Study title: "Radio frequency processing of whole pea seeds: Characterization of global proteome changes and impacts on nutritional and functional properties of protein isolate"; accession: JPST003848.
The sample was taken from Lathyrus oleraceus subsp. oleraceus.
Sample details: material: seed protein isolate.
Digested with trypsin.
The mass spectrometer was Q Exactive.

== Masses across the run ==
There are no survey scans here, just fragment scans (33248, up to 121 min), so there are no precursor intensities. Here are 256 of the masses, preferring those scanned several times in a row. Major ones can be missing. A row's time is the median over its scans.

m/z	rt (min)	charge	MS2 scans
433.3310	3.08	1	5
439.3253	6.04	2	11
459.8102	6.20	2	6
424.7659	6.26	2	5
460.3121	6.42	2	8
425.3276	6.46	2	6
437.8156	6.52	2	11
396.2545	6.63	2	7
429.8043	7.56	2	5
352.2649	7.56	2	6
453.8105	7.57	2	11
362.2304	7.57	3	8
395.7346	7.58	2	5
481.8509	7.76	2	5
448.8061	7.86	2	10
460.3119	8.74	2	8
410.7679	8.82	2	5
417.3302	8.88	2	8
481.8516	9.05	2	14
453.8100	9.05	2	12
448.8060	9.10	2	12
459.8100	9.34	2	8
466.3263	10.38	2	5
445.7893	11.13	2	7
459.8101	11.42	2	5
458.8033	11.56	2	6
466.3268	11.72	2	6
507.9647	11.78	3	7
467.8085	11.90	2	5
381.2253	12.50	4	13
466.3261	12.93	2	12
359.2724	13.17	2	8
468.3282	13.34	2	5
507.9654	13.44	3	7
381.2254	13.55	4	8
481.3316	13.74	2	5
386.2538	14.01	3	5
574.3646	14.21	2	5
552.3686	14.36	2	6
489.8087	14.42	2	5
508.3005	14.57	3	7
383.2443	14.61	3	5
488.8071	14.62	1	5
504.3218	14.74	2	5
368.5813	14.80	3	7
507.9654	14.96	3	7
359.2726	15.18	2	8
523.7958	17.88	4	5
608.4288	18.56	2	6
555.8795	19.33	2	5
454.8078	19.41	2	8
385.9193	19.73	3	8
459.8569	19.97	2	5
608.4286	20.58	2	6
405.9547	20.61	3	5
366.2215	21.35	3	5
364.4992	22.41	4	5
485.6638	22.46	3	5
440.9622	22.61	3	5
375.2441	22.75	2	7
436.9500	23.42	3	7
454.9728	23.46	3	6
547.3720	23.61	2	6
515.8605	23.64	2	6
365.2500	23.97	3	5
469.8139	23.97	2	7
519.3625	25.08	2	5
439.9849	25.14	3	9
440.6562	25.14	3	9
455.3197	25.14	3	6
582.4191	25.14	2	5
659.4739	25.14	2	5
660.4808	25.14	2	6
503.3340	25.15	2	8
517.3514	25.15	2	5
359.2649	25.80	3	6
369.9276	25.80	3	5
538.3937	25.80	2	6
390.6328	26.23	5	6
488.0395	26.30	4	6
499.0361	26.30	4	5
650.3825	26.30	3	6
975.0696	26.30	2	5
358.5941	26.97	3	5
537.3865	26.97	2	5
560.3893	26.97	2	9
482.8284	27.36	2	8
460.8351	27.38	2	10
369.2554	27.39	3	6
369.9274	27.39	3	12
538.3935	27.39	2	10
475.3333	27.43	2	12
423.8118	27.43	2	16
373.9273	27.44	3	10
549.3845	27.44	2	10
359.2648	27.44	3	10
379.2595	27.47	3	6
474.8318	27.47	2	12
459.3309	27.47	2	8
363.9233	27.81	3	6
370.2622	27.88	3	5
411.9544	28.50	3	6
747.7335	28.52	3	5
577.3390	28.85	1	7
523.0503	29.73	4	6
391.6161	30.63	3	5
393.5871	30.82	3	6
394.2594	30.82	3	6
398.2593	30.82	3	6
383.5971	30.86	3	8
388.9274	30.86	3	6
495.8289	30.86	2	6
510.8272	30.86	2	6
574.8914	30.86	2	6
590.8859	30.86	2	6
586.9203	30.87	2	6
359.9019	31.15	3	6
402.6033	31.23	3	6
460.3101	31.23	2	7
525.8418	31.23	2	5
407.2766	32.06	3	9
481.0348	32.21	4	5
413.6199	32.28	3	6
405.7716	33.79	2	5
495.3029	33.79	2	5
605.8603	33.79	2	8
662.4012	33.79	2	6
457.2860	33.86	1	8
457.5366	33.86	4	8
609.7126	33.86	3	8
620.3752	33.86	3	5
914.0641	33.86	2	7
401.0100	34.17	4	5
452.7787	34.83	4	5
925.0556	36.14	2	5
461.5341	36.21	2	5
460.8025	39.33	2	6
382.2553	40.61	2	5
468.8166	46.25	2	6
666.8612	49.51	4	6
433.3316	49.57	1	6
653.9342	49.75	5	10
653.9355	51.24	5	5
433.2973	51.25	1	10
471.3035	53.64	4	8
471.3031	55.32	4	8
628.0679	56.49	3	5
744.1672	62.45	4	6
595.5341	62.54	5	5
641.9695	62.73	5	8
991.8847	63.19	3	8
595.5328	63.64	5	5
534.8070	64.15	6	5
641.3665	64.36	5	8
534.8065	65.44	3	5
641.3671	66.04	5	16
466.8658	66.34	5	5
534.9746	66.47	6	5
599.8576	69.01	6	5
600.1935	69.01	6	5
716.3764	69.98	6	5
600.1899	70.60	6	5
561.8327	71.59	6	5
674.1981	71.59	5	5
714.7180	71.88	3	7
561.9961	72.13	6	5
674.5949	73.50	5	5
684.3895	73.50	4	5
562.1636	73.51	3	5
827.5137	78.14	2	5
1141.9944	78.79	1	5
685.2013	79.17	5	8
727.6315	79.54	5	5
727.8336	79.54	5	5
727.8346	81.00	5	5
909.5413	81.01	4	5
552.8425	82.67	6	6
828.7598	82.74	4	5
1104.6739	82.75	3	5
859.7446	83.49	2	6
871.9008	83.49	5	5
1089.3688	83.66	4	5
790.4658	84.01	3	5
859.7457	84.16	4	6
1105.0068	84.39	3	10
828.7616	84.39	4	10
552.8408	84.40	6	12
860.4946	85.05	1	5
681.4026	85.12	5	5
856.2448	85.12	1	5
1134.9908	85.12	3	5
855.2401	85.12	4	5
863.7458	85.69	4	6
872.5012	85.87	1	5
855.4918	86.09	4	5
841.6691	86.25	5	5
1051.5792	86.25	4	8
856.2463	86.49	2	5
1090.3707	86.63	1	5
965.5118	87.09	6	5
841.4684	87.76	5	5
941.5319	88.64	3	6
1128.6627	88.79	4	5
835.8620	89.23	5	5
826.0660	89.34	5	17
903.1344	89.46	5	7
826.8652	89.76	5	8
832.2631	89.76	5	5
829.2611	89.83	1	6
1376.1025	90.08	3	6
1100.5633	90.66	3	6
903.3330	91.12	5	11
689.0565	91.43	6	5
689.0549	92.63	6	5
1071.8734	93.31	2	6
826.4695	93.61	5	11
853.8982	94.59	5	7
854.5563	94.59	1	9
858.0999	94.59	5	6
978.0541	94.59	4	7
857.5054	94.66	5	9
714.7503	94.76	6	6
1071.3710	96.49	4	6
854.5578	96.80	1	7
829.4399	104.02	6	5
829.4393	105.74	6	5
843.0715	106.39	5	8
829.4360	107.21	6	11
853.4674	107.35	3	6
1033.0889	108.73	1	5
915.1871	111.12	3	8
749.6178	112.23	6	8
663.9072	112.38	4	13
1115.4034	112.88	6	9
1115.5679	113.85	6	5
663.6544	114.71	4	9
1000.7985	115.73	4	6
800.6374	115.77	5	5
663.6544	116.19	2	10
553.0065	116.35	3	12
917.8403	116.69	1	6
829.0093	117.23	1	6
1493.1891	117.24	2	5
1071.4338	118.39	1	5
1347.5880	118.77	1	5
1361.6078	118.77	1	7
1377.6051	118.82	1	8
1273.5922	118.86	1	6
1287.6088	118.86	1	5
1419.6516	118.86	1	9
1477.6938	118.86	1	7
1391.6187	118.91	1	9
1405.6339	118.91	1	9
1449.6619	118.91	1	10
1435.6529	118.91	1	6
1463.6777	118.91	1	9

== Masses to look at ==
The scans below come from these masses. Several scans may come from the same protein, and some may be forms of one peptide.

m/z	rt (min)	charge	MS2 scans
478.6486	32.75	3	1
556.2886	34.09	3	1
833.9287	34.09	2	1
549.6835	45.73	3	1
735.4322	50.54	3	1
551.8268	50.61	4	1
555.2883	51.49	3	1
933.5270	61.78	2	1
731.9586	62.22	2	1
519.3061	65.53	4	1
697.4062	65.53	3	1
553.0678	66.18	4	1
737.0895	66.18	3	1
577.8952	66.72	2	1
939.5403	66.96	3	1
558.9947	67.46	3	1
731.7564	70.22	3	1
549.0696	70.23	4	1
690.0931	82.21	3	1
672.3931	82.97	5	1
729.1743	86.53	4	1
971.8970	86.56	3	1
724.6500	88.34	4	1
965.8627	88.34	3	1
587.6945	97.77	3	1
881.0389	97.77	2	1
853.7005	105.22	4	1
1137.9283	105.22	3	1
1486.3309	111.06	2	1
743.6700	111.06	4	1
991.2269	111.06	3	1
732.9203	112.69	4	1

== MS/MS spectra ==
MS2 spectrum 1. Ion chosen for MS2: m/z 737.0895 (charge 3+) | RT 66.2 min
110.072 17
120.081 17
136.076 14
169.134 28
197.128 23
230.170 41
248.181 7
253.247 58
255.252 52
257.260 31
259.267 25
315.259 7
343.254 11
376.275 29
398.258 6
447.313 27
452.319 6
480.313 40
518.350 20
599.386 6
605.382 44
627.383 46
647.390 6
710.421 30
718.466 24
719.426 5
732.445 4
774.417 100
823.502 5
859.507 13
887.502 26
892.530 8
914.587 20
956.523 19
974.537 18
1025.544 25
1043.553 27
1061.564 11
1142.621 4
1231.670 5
Peak identities:
774.417  b4
627.383  b3
605.382  y4
230.170  whole tag
480.313  b2
710.421  b4-CH4SO
376.275  y1
169.134  int(PV-CO)
447.313  y2
1043.553  b7-H2O
887.502  b5
718.466  y5
197.128  int(PV)
914.587  y7
518.350  y3
956.523  b6-H2O
974.537  b6
120.081  F immonium
110.072  H immonium
136.076  Y immonium
859.507  a5
343.254  b1
1061.564  b7
315.259  a1
599.386  a3
452.319  a2
823.502  b5-CH4SO
1231.670  b9-CH4SO
Top hit: (+229.16)-IHFM(+15.99)LSSYAPVISAAK(+229.16)
Estimated probability: 0.99
Alternatives: none
Source protein: Tubulin alpha chain (KIW84_071837, A0A9D4VJQ6)

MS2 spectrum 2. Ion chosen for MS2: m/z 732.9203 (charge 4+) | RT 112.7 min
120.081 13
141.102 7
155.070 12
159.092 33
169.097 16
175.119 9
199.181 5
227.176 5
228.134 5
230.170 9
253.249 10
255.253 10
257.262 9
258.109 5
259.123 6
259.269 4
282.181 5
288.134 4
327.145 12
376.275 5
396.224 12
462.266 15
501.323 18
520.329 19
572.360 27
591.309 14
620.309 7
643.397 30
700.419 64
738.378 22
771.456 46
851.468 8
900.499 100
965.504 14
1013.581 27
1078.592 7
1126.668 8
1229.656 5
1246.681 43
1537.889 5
Peak identities:
900.499  b8
700.419  b6
771.456  b7
1246.681  y11
159.092  W immonium
643.397  b5
1013.581  b9
572.360  b4
738.378  y6
501.323  b3
169.097  int(PA)
462.266  y4
965.504  y8
591.309  y5
120.081  F immonium
396.224  int(PALN)
230.170  whole tag
175.119  y1
851.468  y7
1126.668  b10
141.102  int(PA-CO)
1078.592  y9
282.181  int(PAL)
199.181  int(IL-CO)
227.176  int(IL)
1229.656  y11-NH3
228.134  int(LN)
258.109  int(GAE)
288.134  int(TW)
Top hit: (+229.16)-SLAAAGAEILLGTWVPALNIFESSLR
Estimated probability: 0.99
Alternatives: none
Source protein: a variant or close relative of Enoyl-[acyl-carrier-protein] reductase [NADH], chloroplastic (KIW84_034698, A0A9D4Y040)

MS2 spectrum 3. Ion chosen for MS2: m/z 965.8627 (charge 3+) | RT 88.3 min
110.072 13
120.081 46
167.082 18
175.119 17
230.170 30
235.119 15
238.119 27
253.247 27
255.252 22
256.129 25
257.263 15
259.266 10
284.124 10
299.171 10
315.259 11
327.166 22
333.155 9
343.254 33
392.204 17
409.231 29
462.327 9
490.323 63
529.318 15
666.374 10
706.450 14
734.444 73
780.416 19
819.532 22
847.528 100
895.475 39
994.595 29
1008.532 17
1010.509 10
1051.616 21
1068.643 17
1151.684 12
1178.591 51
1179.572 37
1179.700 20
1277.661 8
Peak identities:
847.528  b5
734.444  b4
490.323  b2
1178.591  y11
120.081  F immonium
895.475  y8
343.254  b1
230.170  whole tag
994.595  b6
409.231  y3
238.119  int(PSA-H2O)
256.129  int(PSA)
327.166  int(PSAA)
819.532  a5
1051.616  b7
392.204  y3-NH3
175.119  y1
235.119  int(PH)
706.450  a4
110.072  H immonium
315.259  a1
284.124  int(PAD)
299.171  int(NAL)
1010.509  y9
333.155  int(FGQ)
462.327  a2
1277.661  y12
Top hit: (+229.16)-LFPFLFGQPSAALVPADSTNALPHR
Estimated probability: 0.99
Alternatives: none
Source protein: Pyrophosphate--fructose 6-phosphate 1-phosphotransferase subunit beta (PFP-BETA, A0A9D5BNP3)

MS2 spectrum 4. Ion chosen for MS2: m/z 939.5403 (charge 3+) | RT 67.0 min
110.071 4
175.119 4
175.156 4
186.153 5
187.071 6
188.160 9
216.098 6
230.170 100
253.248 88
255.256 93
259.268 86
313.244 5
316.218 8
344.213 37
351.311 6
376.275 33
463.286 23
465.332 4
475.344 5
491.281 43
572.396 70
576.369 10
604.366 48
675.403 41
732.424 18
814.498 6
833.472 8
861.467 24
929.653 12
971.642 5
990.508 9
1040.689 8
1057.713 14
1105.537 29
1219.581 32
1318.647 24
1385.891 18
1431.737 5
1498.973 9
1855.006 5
Peak identities:
230.170  whole tag
572.396  y3
604.366  b3
491.281  b2
675.403  b4
344.213  b1
376.275  y1
1219.581  b9
1105.537  b8
1318.647  b10
861.467  b6
463.286  a2
732.424  b5
1385.891  y8
1057.713  y5
929.653  y4
576.369  a3
990.508  b7
1498.973  y9
1040.689  y5-NH3
316.218  a1
833.472  a6
187.071  int(GE)
216.098  int(SQ)
1431.737  b11
475.344  y2
465.332  y4 2+
Top hit: (+229.16)-NFLAGEEDNVISQIQK(+229.16)PVK(+229.16)
Estimated probability: 0.99
Alternatives: none
Source protein: Cupin type-1 domain-containing protein (KIW84_050650, A0A9D5AEW2)

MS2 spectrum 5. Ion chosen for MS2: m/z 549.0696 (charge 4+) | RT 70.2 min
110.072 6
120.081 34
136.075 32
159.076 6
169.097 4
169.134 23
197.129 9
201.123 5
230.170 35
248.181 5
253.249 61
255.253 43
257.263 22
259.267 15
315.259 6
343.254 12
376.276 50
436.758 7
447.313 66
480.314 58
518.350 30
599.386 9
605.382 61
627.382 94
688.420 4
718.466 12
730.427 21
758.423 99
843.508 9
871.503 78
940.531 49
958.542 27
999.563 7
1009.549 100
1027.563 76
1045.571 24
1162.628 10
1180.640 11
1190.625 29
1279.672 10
Compared with scan 1, this peptide measures about 16.00 Da lighter. The peaks in common include that scan's b1, b2, b3, y1, y2, y3, y4 and y5. Moved by the same mass: scan 1's b4 to 758.423, b5 to 871.503, b6 to 958.542, b7 to 1045.571.
Peak identities:
758.423  b4
627.382  b3
871.503  b5
1027.563  b7-H2O
447.313  y2
605.382  y4
480.314  b2
376.276  y1
940.531  b6-H2O
230.170  whole tag
120.081  F immonium
136.075  Y immonium
518.350  y3
1190.625  b8-H2O
958.542  b6
1045.571  b7
169.134  int(PV-CO)
730.427  a4
343.254  b1
718.466  y5
1279.672  b9
599.386  a3
843.508  a5
197.129  int(PV)
110.072  H immonium
159.076  int(SA)
315.259  a1
201.123  int(LS)
169.097  int(AP)
Top hit: (+229.16)-IHFMLSSYAPVISAAK(+229.16)
Estimated probability: 0.99
Alternatives: none
Source protein: Tubulin alpha chain (KIW84_071837, A0A9D4VJQ6)

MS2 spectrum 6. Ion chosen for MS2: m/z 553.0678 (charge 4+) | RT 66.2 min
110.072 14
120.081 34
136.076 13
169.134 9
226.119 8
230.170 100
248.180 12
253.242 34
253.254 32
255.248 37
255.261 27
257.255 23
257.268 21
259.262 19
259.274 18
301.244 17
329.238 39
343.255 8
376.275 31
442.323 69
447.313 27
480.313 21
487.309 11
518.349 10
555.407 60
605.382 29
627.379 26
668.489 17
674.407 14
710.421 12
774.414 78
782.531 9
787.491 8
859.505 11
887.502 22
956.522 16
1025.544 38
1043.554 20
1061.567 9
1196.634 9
The same neutral mass as scan 1, at another charge and at about the same time. Shared peaks include scan 1's b3, b4, b5, b7, y1, y2, y3 and y4.
Peak identities:
230.170  whole tag
774.414  b4
120.081  F immonium
376.275  y1
605.382  y4
447.313  y2
627.379  b3
887.502  b5
480.313  b2
1043.554  b7-H2O
956.522  b6-H2O
110.072  H immonium
136.076  Y immonium
710.421  b4-CH4SO
859.505  a5
518.349  y3
1061.567  b7
343.255  b1
Top hit: (+229.16)-IHFM(+15.99)LSSYAPVISAAK(+229.16)
Estimated probability: 0.99
Alternatives: none
Source protein: Tubulin alpha chain (KIW84_071837, A0A9D4VJQ6)

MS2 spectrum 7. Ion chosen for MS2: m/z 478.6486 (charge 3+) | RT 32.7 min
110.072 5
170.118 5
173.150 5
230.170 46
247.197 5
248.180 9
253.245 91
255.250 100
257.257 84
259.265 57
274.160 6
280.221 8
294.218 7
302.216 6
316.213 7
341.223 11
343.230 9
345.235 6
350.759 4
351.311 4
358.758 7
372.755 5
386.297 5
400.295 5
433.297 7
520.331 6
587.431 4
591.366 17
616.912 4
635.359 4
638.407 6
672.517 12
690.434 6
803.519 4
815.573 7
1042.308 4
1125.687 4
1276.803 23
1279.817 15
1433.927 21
Peak identities: no ion series assigned
Top hit: not identified

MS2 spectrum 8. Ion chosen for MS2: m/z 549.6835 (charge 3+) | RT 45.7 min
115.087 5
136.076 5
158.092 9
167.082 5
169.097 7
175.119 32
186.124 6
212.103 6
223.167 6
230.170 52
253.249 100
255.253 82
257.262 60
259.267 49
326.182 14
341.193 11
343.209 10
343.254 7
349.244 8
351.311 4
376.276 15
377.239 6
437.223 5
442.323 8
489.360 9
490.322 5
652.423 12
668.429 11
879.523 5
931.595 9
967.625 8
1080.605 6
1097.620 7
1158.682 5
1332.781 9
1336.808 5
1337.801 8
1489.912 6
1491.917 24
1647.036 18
Peak identities:
230.170  whole tag
1647.036  parent
376.276  y1
652.423  y3
668.429  b4-NH3
489.360  y2
442.323  b2
343.254  b1
1158.682  b8
879.523  b6-NH3
136.076  Y immonium
Top hit: (+229.16)-LVSRPNVYIK(+229.16)
Estimated probability: 0.90
Alternatives: none
Source protein: Transaldolase (KIW84_036279, A0A9D5B6T3)

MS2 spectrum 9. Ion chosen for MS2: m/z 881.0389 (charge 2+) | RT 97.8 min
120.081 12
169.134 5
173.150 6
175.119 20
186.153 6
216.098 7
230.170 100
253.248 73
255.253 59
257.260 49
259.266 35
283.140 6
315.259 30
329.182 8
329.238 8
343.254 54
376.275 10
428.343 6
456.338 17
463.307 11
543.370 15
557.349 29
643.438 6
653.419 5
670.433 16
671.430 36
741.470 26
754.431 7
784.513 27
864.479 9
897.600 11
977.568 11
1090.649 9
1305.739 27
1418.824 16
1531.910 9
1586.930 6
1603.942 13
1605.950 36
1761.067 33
Peak identities:
230.170  whole tag
343.254  b1
671.430  b4
1761.067  parent
315.259  a1
1305.739  y12
784.513  b5
175.119  y1
456.338  b2
1418.824  y13
543.370  b3
897.600  b6
977.568  y9
1090.649  y10
864.479  y8
329.182  int(ISQ)
428.343  a2
643.438  a4
653.419  b4-H2O
Top hit: (+229.16)-LISQIISSLTTSLR
Estimated probability: 0.99
Alternatives: none
Source protein: Tubulin alpha chain (KIW84_071837, A0A9D4VJQ6)

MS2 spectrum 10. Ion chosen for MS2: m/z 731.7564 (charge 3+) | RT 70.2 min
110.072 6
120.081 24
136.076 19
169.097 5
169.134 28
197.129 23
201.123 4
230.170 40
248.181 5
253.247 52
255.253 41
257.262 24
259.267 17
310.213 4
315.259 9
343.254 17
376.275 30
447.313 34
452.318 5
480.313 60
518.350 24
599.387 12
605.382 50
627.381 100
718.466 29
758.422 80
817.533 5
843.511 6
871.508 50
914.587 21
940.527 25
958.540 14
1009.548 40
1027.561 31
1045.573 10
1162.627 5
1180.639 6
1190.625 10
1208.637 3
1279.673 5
Same neutral mass as scan 5, at another charge and at about the same time. Shared peaks include that scan's b6, b7, b9, y1, y2, y3, y4 and y5.
Peak identities:
627.381  b3
758.422  b4
480.313  b2
605.382  y4
871.508  b5
230.170  whole tag
447.313  y2
1027.561  b7-H2O
376.275  y1
718.466  y5
169.134  int(PV-CO)
940.527  b6-H2O
518.350  y3
120.081  F immonium
197.129  int(PV)
914.587  y7
136.076  Y immonium
343.254  b1
958.540  b6
599.387  a3
1190.625  b8-H2O
1045.573  b7
315.259  a1
843.511  a5
1180.639  a8
110.072  H immonium
817.533  y6
169.097  int(AP)
1279.673  b9
452.318  a2
201.123  int(LS)
310.213  int(PVI)
1208.637  b8
Top hit: (+229.16)-IHFMLSSYAPVISAAK(+229.16)
Estimated probability: 0.99
Alternatives: none
Source protein: Tubulin alpha chain (KIW84_071837, A0A9D4VJQ6)

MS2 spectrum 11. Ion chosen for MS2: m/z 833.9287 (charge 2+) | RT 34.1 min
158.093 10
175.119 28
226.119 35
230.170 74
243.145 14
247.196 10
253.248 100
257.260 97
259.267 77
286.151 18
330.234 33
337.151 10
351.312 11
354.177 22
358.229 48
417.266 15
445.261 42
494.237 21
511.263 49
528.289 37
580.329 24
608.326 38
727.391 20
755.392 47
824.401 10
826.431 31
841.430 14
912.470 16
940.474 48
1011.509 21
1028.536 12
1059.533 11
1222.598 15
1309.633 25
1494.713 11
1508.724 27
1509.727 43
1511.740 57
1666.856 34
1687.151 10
Peak identities:
230.170  whole tag
511.263  y4-NH3
358.229  b1
940.474  b6
755.392  b4
445.261  b2
608.326  b3
528.289  y4
226.119  int(QP)
1666.856  parent
330.234  a1
826.431  b5
175.119  y1
1309.633  y11
580.329  a3
354.177  int(QPQ)
1011.509  b7
727.391  y6
286.151  y2-NH3
912.470  y8
1222.598  y10
417.266  a2
841.430  y7
1059.533  y9
158.093  y1-NH3
824.401  y7-NH3
Top hit: (+229.16)-QSYFANAQPQQR
Estimated probability: 0.99
Alternatives: none
Source protein: Cupin type-1 domain-containing protein (KIW84_050650, A0A9D5AEW2)

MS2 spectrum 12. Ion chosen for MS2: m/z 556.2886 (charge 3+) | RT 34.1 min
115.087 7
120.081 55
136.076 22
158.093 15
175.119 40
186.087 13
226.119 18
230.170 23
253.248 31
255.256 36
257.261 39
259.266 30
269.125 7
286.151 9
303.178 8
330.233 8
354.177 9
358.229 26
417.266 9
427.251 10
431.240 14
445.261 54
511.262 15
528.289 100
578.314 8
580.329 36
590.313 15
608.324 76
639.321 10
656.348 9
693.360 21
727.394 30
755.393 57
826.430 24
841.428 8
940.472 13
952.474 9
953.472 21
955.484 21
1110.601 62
The same neutral mass as scan 11, at another charge and at about the same time. The peaks in common include that scan's b2, b3, b4, b5, b6, y1, y4 and y7.
Peak identities:
528.289  y4
608.324  b3
755.393  b4
120.081  F immonium
445.261  b2
175.119  y1
580.329  a3
727.394  a4
358.229  b1
826.430  b5
230.170  whole tag
136.076  Y immonium
226.119  int(QP)
590.313  b3-H2O
511.262  y4-NH3
158.093  y1-NH3
431.240  y3
940.472  b6
186.087  int(AN)
427.251  b2-H2O
639.321  y5-NH3
286.151  y2-NH3
354.177  int(QPQ)
417.266  a2
656.348  y5
330.233  a1
303.178  y2
841.428  y7
Top hit: (+229.16)-QSYFANAQPQQR
Estimated probability: 0.99
Alternatives: none
Source protein: Cupin type-1 domain-containing protein (KIW84_050650, A0A9D5AEW2)

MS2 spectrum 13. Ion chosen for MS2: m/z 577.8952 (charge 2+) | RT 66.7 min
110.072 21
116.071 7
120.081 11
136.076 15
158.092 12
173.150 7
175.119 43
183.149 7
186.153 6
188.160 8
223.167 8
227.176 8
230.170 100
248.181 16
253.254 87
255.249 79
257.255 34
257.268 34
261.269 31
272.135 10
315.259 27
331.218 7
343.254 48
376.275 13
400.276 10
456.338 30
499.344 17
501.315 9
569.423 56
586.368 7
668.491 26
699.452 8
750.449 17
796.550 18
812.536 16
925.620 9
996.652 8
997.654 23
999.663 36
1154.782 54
Peak identities:
230.170  whole tag
569.423  b3
1154.782  parent
343.254  b1
175.119  y1
456.338  b2
315.259  a1
668.491  b4
796.550  b5
812.536  y7
158.092  y1-NH3
699.452  y6
586.368  y5
Top hit: (+229.16)-LLLVQALR
Estimated probability: 0.99
Alternatives: none
Source protein: Calcium-transporting ATPase (KIW84_013955, A0A9D5GYH7)

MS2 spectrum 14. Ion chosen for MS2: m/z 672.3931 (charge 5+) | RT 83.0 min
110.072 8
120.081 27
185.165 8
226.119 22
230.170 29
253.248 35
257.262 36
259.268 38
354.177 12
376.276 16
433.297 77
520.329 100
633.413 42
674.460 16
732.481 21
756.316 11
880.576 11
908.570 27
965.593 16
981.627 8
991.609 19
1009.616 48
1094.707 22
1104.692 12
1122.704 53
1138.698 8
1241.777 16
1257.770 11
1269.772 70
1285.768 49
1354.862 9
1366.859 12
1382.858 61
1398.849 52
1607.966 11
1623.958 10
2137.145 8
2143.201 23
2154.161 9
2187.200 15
Peak identities:
520.329  y3
433.297  y2
1269.772  b7
1382.858  b8
1122.704  b6
1009.616  b5
633.413  y4
230.170  whole tag
120.081  F immonium
908.570  b4
1094.707  a6
226.119  int(PQ)
732.481  y5
991.609  b5-H2O
376.276  y1
674.460  b2
1241.777  a7
354.177  int(PQQ)
1104.692  b6-H2O
1607.966  b10
880.576  a4
1354.862  a8
981.627  a5
110.072  H immonium
Top hit: (+229.16)-SK(+229.16)PHTIFLPQQTDADYILVVLSGK(+229.16)
Estimated probability: 0.75
Alternatives: none

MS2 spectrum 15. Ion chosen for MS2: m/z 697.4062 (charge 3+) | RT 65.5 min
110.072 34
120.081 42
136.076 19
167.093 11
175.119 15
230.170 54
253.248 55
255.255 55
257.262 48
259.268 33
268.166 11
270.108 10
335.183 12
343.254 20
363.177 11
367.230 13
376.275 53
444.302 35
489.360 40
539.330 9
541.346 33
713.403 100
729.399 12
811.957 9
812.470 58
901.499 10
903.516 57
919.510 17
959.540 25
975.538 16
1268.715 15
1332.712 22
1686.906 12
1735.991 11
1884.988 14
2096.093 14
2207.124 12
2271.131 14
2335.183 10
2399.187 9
Peak identities:
713.403  b5
812.470  b6
230.170  whole tag
120.081  F immonium
444.302  b2
110.072  H immonium
959.540  b7
343.254  b1
919.510  y9
175.119  y1
268.166  int(PVA)
270.108  int(PGD)
Top hit: (+229.16)-LTPGDVFVIPAGH(+15.99)PVAVR
Estimated probability: 0.20
Alternatives: (+229.16)-LTPGDVFVIP(+15.99)AGHPVAVR 0.15
Positional isomers that this scan does not fully resolve.
Source protein: Cupin type-1 domain-containing protein (KIW84_050650, A0A9D5AEW2), if the peptide is right

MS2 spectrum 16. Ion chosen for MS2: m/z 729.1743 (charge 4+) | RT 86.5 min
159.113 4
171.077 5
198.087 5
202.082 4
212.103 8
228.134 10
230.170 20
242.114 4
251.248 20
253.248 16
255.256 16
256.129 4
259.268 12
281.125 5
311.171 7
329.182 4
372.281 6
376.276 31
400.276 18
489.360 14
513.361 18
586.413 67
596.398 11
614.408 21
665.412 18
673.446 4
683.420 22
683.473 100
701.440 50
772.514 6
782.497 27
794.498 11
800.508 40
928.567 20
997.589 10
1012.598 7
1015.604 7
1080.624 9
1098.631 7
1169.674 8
Peak identities:
586.413  y3
701.440  b5
800.508  b6
376.276  y1
782.497  b6-H2O
614.408  b4
928.567  b7
230.170  whole tag
400.276  b2
513.361  b3
489.360  y2
596.398  b4-H2O
794.498  y5-NH3
228.134  int(VQ)
997.589  b8-H2O
1169.674  b10-H2O
1015.604  b8
1098.631  b9-H2O
1012.598  y7
311.171  int(VQT-H2O)
772.514  a6
372.281  a2
202.082  int(SN)
673.446  a5
329.182  int(VQT)
Top hit: (+229.16)-GILTSVQSTASSVVQTISNQPPLK(+229.16)
Estimated probability: 0.99
Alternatives: none
Source protein: Plastid lipid-associated protein/fibrillin conserved domain-containing protein (KIW84_014837, A0A9D5BNP7)

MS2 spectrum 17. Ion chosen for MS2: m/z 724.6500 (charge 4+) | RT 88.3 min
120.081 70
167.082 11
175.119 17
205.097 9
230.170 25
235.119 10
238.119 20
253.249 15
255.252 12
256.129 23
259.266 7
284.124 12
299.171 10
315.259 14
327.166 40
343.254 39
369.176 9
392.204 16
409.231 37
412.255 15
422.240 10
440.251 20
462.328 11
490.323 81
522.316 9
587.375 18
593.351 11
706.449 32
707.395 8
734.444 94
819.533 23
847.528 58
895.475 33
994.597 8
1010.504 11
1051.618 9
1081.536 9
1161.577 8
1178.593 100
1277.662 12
The same neutral mass as scan 3, in a different charge state and at about the same time. Recurring here: that scan's b6, b7, y1, y3, y8, y9, y11 and y12.
Peak identities:
1178.593  y11
734.444  b4
490.323  b2
120.081  F immonium
847.528  b5
327.166  int(PSAA)
343.254  b1
409.231  y3
895.475  y8
706.449  a4
230.170  whole tag
819.533  a5
256.129  int(PSA)
440.251  int(PSAAL)
238.119  int(PSA-H2O)
587.375  b3
175.119  y1
392.204  y3-NH3
315.259  a1
1277.662  y12
284.124  int(PAD)
593.351  y5
462.328  a2
1010.504  y9
235.119  int(PH)
299.171  int(NAL)
205.097  int(FG)
1051.618  b7
522.316  y4
1081.536  y10
994.597  b6
707.395  y6
Top hit: (+229.16)-LFPFLFGQPSAALVPADSTNALPHR
Estimated probability: 0.99
Alternatives: none
Source protein: Pyrophosphate--fructose 6-phosphate 1-phosphotransferase subunit beta (PFP-BETA, A0A9D5BNP3)

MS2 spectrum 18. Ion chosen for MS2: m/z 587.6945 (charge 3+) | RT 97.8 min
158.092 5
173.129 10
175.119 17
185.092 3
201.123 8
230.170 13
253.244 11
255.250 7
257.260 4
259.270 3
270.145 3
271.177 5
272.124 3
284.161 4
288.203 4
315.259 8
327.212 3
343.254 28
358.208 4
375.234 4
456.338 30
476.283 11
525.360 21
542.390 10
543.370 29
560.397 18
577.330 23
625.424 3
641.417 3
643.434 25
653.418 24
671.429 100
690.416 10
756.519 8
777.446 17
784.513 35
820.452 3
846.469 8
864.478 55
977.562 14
The same neutral mass as scan 9, in a different charge state and at about the same time. The peaks in common include scan 9's b1, b2, b3, b4, b5, y1, y8 and y9.
Peak identities:
671.429  b4
864.478  y8
784.513  b5
456.338  b2
543.370  b3
343.254  b1
643.434  a4
653.418  b4-H2O
577.330  y5
525.360  b3-H2O
175.119  y1
777.446  y7
977.562  y9
230.170  whole tag
476.283  y4
690.416  y6
173.129  int(IS-CO)
756.519  a5
315.259  a1
846.469  y8-H2O
201.123  int(IS)
271.177  y2-NH3
158.092  y1-NH3
358.208  y3-NH3
288.203  y2
375.234  y3
Top hit: (+229.16)-LISQIISSLTTSLR
Estimated probability: 0.99
Alternatives: none
Source protein: Tubulin alpha chain (KIW84_071837, A0A9D4VJQ6)

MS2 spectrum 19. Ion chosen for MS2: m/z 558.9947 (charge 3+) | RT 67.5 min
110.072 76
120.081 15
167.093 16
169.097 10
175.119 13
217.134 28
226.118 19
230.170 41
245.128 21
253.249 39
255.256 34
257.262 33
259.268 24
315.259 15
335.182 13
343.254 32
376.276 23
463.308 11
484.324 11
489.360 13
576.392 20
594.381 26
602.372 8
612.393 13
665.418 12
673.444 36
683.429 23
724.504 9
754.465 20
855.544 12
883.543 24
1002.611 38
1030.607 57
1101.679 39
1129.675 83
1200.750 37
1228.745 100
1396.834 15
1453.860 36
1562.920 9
Peak identities:
230.170  whole tag
673.444  y4
343.254  b1
594.381  b4-H2O
683.429  b5
376.276  y1
754.465  b6
576.392  y3
315.259  a1
489.360  y2
612.393  b4
665.418  b5-H2O
Top hit: [+229.1629]-IPATAAC[+45.9877]VPSIK[+229.1629]
Estimated probability: 0.90
Alternatives: none
Source protein: Transaldolase (KIW84_036279, A0A9D5B6T3)

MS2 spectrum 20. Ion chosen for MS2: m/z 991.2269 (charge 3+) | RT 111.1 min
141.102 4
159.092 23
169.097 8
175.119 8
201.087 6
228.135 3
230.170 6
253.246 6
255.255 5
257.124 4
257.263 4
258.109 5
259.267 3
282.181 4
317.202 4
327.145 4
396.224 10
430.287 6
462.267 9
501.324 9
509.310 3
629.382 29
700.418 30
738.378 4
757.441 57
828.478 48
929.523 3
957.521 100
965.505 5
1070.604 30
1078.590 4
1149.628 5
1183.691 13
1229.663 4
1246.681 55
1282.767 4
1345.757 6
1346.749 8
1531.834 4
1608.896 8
Peak identities:
957.521  b8
757.441  b6
1246.681  y11
828.478  b7
1070.604  b9
700.418  b5
629.382  b4
159.092  W immonium
1183.691  b10
396.224  int(PALN)
501.324  b3
462.267  y4
175.119  y1
169.097  int(PA)
1608.896  b14-H2O
430.287  b2
1345.757  y12
201.087  int(AE)
230.170  whole tag
965.505  y8
258.109  int(GAE)
1149.628  y10
1282.767  b11
282.181  int(PAL)
1078.590  y9
257.124  int(QAG)
1531.834  y13
141.102  int(PA-CO)
738.378  y6
317.202  b1
1229.663  y11-NH3
228.135  int(LN)
509.310  int(PALNI)
929.523  a8
Top hit: (+229.16)-SLAQAGAEILVGTWVPALNIFESSLR
Estimated probability: 0.99
Alternatives: none
Source protein: Enoyl-[acyl-carrier-protein] reductase [NADH], chloroplastic (KIW84_034698, A0A9D4Y040)

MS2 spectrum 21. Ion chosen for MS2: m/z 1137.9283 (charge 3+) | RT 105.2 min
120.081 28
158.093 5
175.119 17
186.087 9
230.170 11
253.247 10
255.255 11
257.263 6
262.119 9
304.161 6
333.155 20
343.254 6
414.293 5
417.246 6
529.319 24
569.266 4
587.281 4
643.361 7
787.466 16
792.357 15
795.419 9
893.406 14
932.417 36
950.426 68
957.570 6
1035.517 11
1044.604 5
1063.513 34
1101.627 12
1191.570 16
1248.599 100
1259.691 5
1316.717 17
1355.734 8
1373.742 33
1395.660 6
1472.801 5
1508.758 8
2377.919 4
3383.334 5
Peak identities:
1248.599  b10
950.426  b7
932.417  b7-H2O
1063.513  b8
1373.742  y15
120.081  F immonium
529.319  b3
333.155  int(QGF)
1316.717  y14
175.119  y1
1191.570  b9
787.466  y7
792.357  b5
893.406  b6
1101.627  y11
230.170  whole tag
1035.517  a8
262.119  int(FN)
186.087  int(QG)
1508.758  b12
1355.734  y15-H2O
643.361  b4
957.570  y9
304.161  y2
343.254  b1
417.246  y3
1395.660  b11
158.093  y1-NH3
1259.691  y13
414.293  b2
1044.604  y10
1472.801  y16
Top hit: [+229.1629]-LADNC[+45.9877]TGLQGFLVFNAVGGGTGSGLGSLLLER
Estimated probability: 0.90
Alternatives: none
Source protein: Tubulin alpha chain (KIW84_071837, A0A9D4VJQ6)

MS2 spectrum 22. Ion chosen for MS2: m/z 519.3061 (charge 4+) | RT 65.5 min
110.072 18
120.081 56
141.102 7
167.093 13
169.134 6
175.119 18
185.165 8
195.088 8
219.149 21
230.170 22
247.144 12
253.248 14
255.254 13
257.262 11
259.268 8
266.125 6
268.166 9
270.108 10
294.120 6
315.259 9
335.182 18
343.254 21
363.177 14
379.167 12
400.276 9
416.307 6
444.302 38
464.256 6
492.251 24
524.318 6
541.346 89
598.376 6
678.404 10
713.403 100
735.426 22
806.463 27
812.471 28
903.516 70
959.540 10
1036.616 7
Peak identities:
713.403  b5
903.516  y9
120.081  F immonium
444.302  b2
812.471  b6
806.463  y8
735.426  y7
230.170  whole tag
343.254  b1
219.149  int(VF-CO)
110.072  H immonium
175.119  y1
363.177  int(PAGH)
167.093  int(GH-CO)
247.144  int(VF)
270.108  int(PGD)
678.404  y6
959.540  b7
315.259  a1
268.166  int(PVA)
195.088  int(GH)
598.376  b4
266.125  int(AGH)
416.307  a2
524.318  y5-NH3
Top hit: (+229.16)-LTPGDVFVIPAGHPVAVR
Estimated probability: 0.99
Alternatives: none
Source protein: Cupin type-1 domain-containing protein (KIW84_050650, A0A9D5AEW2)

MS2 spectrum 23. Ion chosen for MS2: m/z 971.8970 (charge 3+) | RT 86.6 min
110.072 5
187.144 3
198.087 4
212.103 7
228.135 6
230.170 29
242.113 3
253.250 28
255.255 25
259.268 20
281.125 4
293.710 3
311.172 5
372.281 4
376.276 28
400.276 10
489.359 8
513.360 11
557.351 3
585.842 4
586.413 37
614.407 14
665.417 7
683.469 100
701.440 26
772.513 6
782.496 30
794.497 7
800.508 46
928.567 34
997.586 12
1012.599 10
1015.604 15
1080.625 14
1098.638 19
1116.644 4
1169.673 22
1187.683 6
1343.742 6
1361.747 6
Same neutral mass as scan 16, in a different charge state and at about the same time. Recurring here: that scan's b5, b6, b7, b8, y1, y2, y3 and y7.
Peak identities:
683.469  y4
800.508  b6
586.413  y3
928.567  b7
782.496  b6-H2O
230.170  whole tag
376.276  y1
701.440  b5
1169.673  b10-H2O
1098.638  b9-H2O
1015.604  b8
614.407  b4
997.586  b8-H2O
513.360  b3
400.276  b2
1012.599  y7
489.359  y2
794.497  y5-NH3
228.135  int(VQ)
1361.747  b12
772.513  a6
1343.742  b12-H2O
1187.683  b10
372.281  a2
1116.644  b9
293.710  y3 2+
Top hit: (+229.16)-GILTSVQSTASSVVQTISNQPPLK(+229.16)
Estimated probability: 0.99
Alternatives: none
Source protein: Plastid lipid-associated protein/fibrillin conserved domain-containing protein (KIW84_014837, A0A9D5BNP7)

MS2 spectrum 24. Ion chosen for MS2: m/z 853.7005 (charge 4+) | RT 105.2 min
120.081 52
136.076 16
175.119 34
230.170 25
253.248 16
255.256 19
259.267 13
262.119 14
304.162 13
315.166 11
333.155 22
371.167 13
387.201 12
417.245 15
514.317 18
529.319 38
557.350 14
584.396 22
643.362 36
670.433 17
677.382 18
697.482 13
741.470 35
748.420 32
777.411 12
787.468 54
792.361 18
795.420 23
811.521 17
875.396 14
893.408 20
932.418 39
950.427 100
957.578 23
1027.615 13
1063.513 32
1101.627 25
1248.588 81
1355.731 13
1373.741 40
Same neutral mass as scan 21, at another charge and at about the same time. Recurring here: scan 21's b10, y1, y2, y3, y7, y9, y11 and y15.
Peak identities:
950.427  b7
1248.588  b10
787.468  y7
120.081  F immonium
1373.741  y15
932.418  b7-H2O
529.319  b3
643.362  b4
175.119  y1
1063.513  b8
1101.627  y11
230.170  whole tag
957.578  y9
333.155  int(QGF)
893.408  b6
792.361  b5
417.245  y3
262.119  int(FN)
875.396  b6-H2O
1355.731  y15-H2O
304.162  y2
315.166  int(GSGL)
Top hit: [+229.1629]-LADNC[+45.9877]TGLQGFLVFNAVGGGTGSGLGSLLLER
Estimated probability: 0.90
Alternatives: none
Source protein: Tubulin alpha chain (KIW84_071837, A0A9D4VJQ6)
Another precursor seems to contribute: (+229.16)-LGLALNFSVFYYEILNSPDR, charge 3, m/z 854.13; its peaks: y3 387.201, b4 584.396, b5 697.482, b6 811.521

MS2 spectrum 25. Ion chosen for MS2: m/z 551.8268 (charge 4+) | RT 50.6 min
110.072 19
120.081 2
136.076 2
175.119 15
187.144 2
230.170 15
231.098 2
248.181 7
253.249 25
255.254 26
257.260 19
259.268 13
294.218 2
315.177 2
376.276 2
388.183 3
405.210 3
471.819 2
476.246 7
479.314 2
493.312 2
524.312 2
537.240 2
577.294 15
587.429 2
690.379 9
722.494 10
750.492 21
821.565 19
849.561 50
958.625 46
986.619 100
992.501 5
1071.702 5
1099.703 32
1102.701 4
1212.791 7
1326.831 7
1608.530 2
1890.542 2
Peak identities:
986.619  b4
849.561  b3
958.625  a4
1099.703  b5
750.492  b2
821.565  a3
110.072  H immonium
230.170  whole tag
577.294  y5
175.119  y1
722.494  a2
690.379  y6
1212.791  b6
476.246  y4
1326.831  b7
1071.702  a5
992.501  y9
405.210  y3
388.183  y3-NH3
587.429  b1
231.098  int(TE)
136.076  Y immonium
294.218  b1 2+
Top hit: (+229.16)-K(+229.16)YVHLLNSTLTATER
Estimated probability: 0.99
Alternatives: none
Source protein: serine--tRNA ligase (KIW84_064047, A0A9D5AAJ3)

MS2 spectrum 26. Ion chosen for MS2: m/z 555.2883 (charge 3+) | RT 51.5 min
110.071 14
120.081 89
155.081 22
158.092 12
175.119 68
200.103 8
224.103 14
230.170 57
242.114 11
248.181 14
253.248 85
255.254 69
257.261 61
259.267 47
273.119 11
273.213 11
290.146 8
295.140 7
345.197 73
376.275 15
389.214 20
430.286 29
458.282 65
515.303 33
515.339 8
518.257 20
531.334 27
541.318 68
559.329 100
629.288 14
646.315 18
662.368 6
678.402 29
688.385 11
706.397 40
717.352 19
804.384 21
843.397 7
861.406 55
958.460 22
Peak identities:
559.329  b3
120.081  F immonium
345.197  b1
175.119  y1
541.318  b3-H2O
458.282  b2
230.170  whole tag
861.406  y8
706.397  b4
430.286  a2
678.402  a4
531.334  a3
958.460  y9
155.081  int(PG)
804.384  y7
518.257  y4
389.214  y3
717.352  y6
646.315  y5
224.103  int(PGS-H2O)
629.288  y5-NH3
158.092  y1-NH3
688.385  b4-H2O
242.114  int(PGS)
273.119  y2-NH3
290.146  y2
200.103  int(AQ)
843.397  y8-H2O
Top hit: (+229.16)-DLTFPGSAQEVDR
Estimated probability: 0.99
Alternatives: none
Source protein: Cupin type-1 domain-containing protein (KIW84_050650, A0A9D5AEW2)

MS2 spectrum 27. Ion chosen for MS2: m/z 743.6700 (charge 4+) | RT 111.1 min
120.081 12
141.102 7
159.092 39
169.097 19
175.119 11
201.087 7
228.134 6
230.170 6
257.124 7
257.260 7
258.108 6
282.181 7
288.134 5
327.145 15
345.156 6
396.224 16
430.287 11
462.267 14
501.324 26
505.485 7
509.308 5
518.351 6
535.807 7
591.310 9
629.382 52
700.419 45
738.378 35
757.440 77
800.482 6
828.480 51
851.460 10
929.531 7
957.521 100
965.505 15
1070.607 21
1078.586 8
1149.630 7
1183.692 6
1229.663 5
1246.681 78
Same neutral mass as scan 20, at another charge and at about the same time. Shared peaks include that scan's b10, y1, y4, y6, y8, y9, y10 and y11.
Peak identities:
957.521  b8
1246.681  y11
757.440  b6
629.382  b4
828.480  b7
700.419  b5
159.092  W immonium
738.378  y6
501.324  b3
1070.607  b9
169.097  int(PA)
396.224  int(PALN)
327.145  int(GTW-H2O)
965.505  y8
462.267  y4
120.081  F immonium
430.287  b2
175.119  y1
851.460  y7
591.310  y5
1078.586  y9
257.124  int(QAG)
141.102  int(PA-CO)
282.181  int(PAL)
201.087  int(AE)
929.531  a8
1149.630  y10
258.108  int(GAE)
230.170  whole tag
228.134  int(LN)
1183.692  b10
800.482  a7
345.156  int(GTW)
1229.663  y11-NH3
509.308  int(PALNI)
288.134  int(TW)
Top hit: (+229.16)-SLAQAGAEILVGTWVPALNIFESSLR
Estimated probability: 0.99
Alternatives: none
Source protein: Enoyl-[acyl-carrier-protein] reductase [NADH], chloroplastic (KIW84_034698, A0A9D4Y040)

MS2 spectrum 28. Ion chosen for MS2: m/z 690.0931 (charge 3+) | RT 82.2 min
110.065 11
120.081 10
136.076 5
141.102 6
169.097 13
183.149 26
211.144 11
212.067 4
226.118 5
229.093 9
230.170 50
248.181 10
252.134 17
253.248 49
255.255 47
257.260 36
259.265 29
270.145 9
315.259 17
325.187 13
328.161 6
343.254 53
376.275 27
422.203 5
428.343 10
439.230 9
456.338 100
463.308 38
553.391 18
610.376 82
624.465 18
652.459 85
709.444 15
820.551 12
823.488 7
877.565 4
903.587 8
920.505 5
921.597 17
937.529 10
Peak identities:
456.338  b2
652.459  b4
610.376  y3
343.254  b1
230.170  whole tag
463.308  y2
376.275  y1
183.149  int(IP-CO)
624.465  a4
553.391  b3
252.134  int(PAT-H2O)
921.597  b7
315.259  a1
709.444  y4
169.097  int(PA)
325.187  int(PIN)
820.551  b6
211.144  int(IP)
428.343  a2
937.529  y6
120.081  F immonium
270.145  int(PAT)
439.230  int(PINN)
229.093  int(NN)
903.587  b7-H2O
823.488  y5
141.102  int(PA-CO)
328.161  int(NNV)
920.505  y6-NH3
Top hit: (+229.16)-LIPVPATPINNVFSK(+229.16)
Estimated probability: 0.99
Alternatives: none
Source protein: Calcium-transporting ATPase (KIW84_013955, A0A9D5GYH7)

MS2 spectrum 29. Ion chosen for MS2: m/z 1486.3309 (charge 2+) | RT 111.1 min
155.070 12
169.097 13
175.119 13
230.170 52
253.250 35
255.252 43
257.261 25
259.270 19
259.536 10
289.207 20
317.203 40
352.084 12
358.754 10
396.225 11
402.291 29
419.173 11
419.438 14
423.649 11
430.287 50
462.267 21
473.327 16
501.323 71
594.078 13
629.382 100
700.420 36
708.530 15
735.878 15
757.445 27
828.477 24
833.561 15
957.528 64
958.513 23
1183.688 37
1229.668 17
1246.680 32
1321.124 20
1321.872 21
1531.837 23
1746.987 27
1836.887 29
The same neutral mass as scan 27, at another charge and at about the same time. Recurring here: that scan's b5, b6, b7, b8, b10, y1, y4 and y11.
Peak identities:
629.382  b4
501.323  b3
957.528  b8
230.170  whole tag
430.287  b2
317.203  b1
1183.688  b10
700.420  b5
1246.680  y11
402.291  a2
757.445  b6
828.477  b7
1531.837  y13
462.267  y4
289.207  a1
473.327  a3
169.097  int(PA)
175.119  y1
396.225  int(PALN)
Top hit: (+229.16)-SLAQAGAEILVGTWVPALNIFESSLR
Estimated probability: 0.99
Alternatives: none
Source protein: Enoyl-[acyl-carrier-protein] reductase [NADH], chloroplastic (KIW84_034698, A0A9D4Y040)

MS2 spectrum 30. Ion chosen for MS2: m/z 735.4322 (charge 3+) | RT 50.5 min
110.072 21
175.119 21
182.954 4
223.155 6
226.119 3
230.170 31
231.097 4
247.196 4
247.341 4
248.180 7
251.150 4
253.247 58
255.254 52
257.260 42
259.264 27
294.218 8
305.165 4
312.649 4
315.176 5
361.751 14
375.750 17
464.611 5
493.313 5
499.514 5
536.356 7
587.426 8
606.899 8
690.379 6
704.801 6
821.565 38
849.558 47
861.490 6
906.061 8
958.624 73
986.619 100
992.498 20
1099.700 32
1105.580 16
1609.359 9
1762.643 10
The same neutral mass as scan 25, in a different charge state and at about the same time. The peaks in common include that scan's b1, b1 2+, b3, b4, b5, y1, y6 and y9.
Peak identities:
986.619  b4
958.624  a4
849.558  b3
821.565  a3
1099.700  b5
230.170  whole tag
110.072  H immonium
175.119  y1
992.498  y9
375.750  b2 2+
1105.580  y10
587.426  b1
294.218  b1 2+
606.899  b6 2+
690.379  y6
223.155  int(HL-CO)
231.097  int(TE)
251.150  int(HL)
Top hit: (+229.16)-K(+229.16)YVHLLNSTLTATER
Estimated probability: 0.99
Alternatives: none
Source protein: serine--tRNA ligase (KIW84_064047, A0A9D5AAJ3)

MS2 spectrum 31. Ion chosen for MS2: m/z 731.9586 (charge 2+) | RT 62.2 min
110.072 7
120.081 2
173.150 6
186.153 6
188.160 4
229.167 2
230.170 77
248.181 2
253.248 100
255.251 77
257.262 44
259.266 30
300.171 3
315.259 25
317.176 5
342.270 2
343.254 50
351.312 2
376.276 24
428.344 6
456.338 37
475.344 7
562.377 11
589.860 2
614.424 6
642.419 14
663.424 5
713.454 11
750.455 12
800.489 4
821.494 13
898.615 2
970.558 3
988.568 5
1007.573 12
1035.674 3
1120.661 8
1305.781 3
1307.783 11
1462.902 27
Peak identities:
230.170  whole tag
343.254  b1
456.338  b2
1462.902  parent
315.259  a1
376.276  y1
642.419  b3
821.494  y6
750.455  y5
1007.573  y7
562.377  y3
713.454  b4
1120.661  y8
475.344  y2
614.424  a3
428.344  a2
663.424  y4
988.568  b7
800.489  b5
970.558  b7-H2O
Top hit: (+229.16)-LLWASTSVK(+229.16)
Estimated probability: 0.99
Alternatives: none
Source protein: Transaldolase (KIW84_036279, A0A9D5B6T3)

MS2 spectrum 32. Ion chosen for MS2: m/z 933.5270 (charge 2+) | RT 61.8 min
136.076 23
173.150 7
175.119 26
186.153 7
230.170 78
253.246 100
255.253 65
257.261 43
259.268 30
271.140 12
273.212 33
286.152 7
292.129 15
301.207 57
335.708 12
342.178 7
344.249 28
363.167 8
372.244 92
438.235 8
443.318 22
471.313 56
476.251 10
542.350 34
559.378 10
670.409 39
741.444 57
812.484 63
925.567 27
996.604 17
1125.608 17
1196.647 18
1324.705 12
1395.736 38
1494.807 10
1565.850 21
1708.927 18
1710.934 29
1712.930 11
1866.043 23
Peak identities:
372.244  b2
230.170  whole tag
812.484  b7
741.444  b6
301.207  b1
471.313  b3
670.409  b5
1395.736  y12
542.350  b4
273.212  a1
344.249  a2
925.567  b8
175.119  y1
136.076  Y immonium
1866.043  parent
443.318  a3
1565.850  y14
1196.647  y10
1125.608  y9
996.604  b9
292.129  int(YQ)
271.140  int(AQA)
1324.705  y11
1494.807  y13
476.251  int(LAYQ)
363.167  int(AYQ)
286.152  y2-NH3
342.178  int(AQAA)
Top hit: (+229.16)-AAVAQAALAYQLYQR
Estimated probability: 0.99
Alternatives: none
Source protein: Transaldolase (KIW84_036279, A0A9D5B6T3)

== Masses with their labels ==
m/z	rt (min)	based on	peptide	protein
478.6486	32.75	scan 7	no label	-
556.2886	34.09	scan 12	(+229.16)-QSYFANAQPQQR	Cupin type-1 domain-containing protein (A0A9D5AEW2)
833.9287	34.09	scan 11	(+229.16)-QSYFANAQPQQR	Cupin type-1 domain-containing protein (A0A9D5AEW2)
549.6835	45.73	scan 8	(+229.16)-LVSRPNVYIK(+229.16)	Transaldolase (A0A9D5B6T3)
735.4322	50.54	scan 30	(+229.16)-K(+229.16)YVHLLNSTLTATER	serine--tRNA ligase (A0A9D5AAJ3)
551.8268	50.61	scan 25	(+229.16)-K(+229.16)YVHLLNSTLTATER	serine--tRNA ligase (A0A9D5AAJ3)
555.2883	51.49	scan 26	(+229.16)-DLTFPGSAQEVDR	Cupin type-1 domain-containing protein (A0A9D5AEW2)
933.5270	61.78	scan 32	(+229.16)-AAVAQAALAYQLYQR	Transaldolase (A0A9D5B6T3)
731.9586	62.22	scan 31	(+229.16)-LLWASTSVK(+229.16)	Transaldolase (A0A9D5B6T3)
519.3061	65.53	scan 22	(+229.16)-LTPGDVFVIPAGHPVAVR	Cupin type-1 domain-containing protein (A0A9D5AEW2)
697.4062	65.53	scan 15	(+229.16)-LTPGDVFVIPAGH(+15.99)PVAVR (only a guess)	Cupin type-1 domain-containing protein (A0A9D5AEW2), if the peptide is right
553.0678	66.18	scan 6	(+229.16)-IHFM(+15.99)LSSYAPVISAAK(+229.16)	Tubulin alpha chain (A0A9D4VJQ6)
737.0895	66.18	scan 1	(+229.16)-IHFM(+15.99)LSSYAPVISAAK(+229.16)	Tubulin alpha chain (A0A9D4VJQ6)
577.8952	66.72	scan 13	(+229.16)-LLLVQALR	Calcium-transporting ATPase (A0A9D5GYH7)
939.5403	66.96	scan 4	(+229.16)-NFLAGEEDNVISQIQK(+229.16)PVK(+229.16)	Cupin type-1 domain-containing protein (A0A9D5AEW2)
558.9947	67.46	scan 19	[+229.1629]-IPATAAC[+45.9877]VPSIK[+229.1629]	Transaldolase (A0A9D5B6T3)
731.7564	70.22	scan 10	(+229.16)-IHFMLSSYAPVISAAK(+229.16)	Tubulin alpha chain (A0A9D4VJQ6)
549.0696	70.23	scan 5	(+229.16)-IHFMLSSYAPVISAAK(+229.16)	Tubulin alpha chain (A0A9D4VJQ6)
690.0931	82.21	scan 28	(+229.16)-LIPVPATPINNVFSK(+229.16)	Calcium-transporting ATPase (A0A9D5GYH7)
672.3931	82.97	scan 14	(+229.16)-SK(+229.16)PHTIFLPQQTDADYILVVLSGK(+229.16) (uncertain)	-
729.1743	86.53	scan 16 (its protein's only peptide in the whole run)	(+229.16)-GILTSVQSTASSVVQTISNQPPLK(+229.16)	Plastid lipid-associated protein/fibrillin conserved domain-containing protein (A0A9D5BNP7) (rests on one peptide)
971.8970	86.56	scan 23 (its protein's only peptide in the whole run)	(+229.16)-GILTSVQSTASSVVQTISNQPPLK(+229.16)	Plastid lipid-associated protein/fibrillin conserved domain-containing protein (A0A9D5BNP7) (rests on one peptide)
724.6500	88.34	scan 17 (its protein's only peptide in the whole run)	(+229.16)-LFPFLFGQPSAALVPADSTNALPHR	PFP-BETA (rests on one peptide)
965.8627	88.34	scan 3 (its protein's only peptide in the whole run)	(+229.16)-LFPFLFGQPSAALVPADSTNALPHR	PFP-BETA (rests on one peptide)
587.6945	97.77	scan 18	(+229.16)-LISQIISSLTTSLR	Tubulin alpha chain (A0A9D4VJQ6)
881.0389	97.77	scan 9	(+229.16)-LISQIISSLTTSLR	Tubulin alpha chain (A0A9D4VJQ6)
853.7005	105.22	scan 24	[+229.1629]-LADNC[+45.9877]TGLQGFLVFNAVGGGTGSGLGSLLLER	Tubulin alpha chain (A0A9D4VJQ6)
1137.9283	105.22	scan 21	[+229.1629]-LADNC[+45.9877]TGLQGFLVFNAVGGGTGSGLGSLLLER	Tubulin alpha chain (A0A9D4VJQ6)
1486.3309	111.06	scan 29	(+229.16)-SLAQAGAEILVGTWVPALNIFESSLR	Enoyl-[acyl-carrier-protein] reductase [NADH], chloroplastic (A0A9D4Y040)
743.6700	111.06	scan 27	(+229.16)-SLAQAGAEILVGTWVPALNIFESSLR	Enoyl-[acyl-carrier-protein] reductase [NADH], chloroplastic (A0A9D4Y040)
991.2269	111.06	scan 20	(+229.16)-SLAQAGAEILVGTWVPALNIFESSLR	Enoyl-[acyl-carrier-protein] reductase [NADH], chloroplastic (A0A9D4Y040)
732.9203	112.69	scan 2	(+229.16)-SLAAAGAEILLGTWVPALNIFESSLR	a variant or close relative of Enoyl-[acyl-carrier-protein] reductase [NADH], chloroplastic (A0A9D4Y040)

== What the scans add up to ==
- Scans 1, 5, 6, 9, 10, 18, 21 and 24: 3 peptides of Tubulin alpha chain (KIW84_071837, A0A9D4VJQ6). These scans cover residues 183-214, 288-301 and 323-338 of its 507 residues.
- Scans 2, 20, 27 and 29: 2 peptides of Enoyl-[acyl-carrier-protein] reductase [NADH], chloroplastic (KIW84_034698, A0A9D4Y040) or of its close relatives.
- Scans 4, 11, 12, 22 and 26: 4 peptides of Cupin type-1 domain-containing protein (KIW84_050650, A0A9D5AEW2). These scans cover residues 359-376, 396-427 and 434-445 of its 463 residues. Scan 15 may belong here too.
- Scans 8, 19, 31 and 32: 4 peptides of Transaldolase (KIW84_036279, A0A9D5B6T3). These scans cover residues 205-226, 302-316 and 336-344 of its 452 residues.
- Scans 13 and 28: 2 peptides of Calcium-transporting ATPase (KIW84_013955, A0A9D5GYH7). These scans cover residues 787-794 and 1064-1078 of its 1092 residues.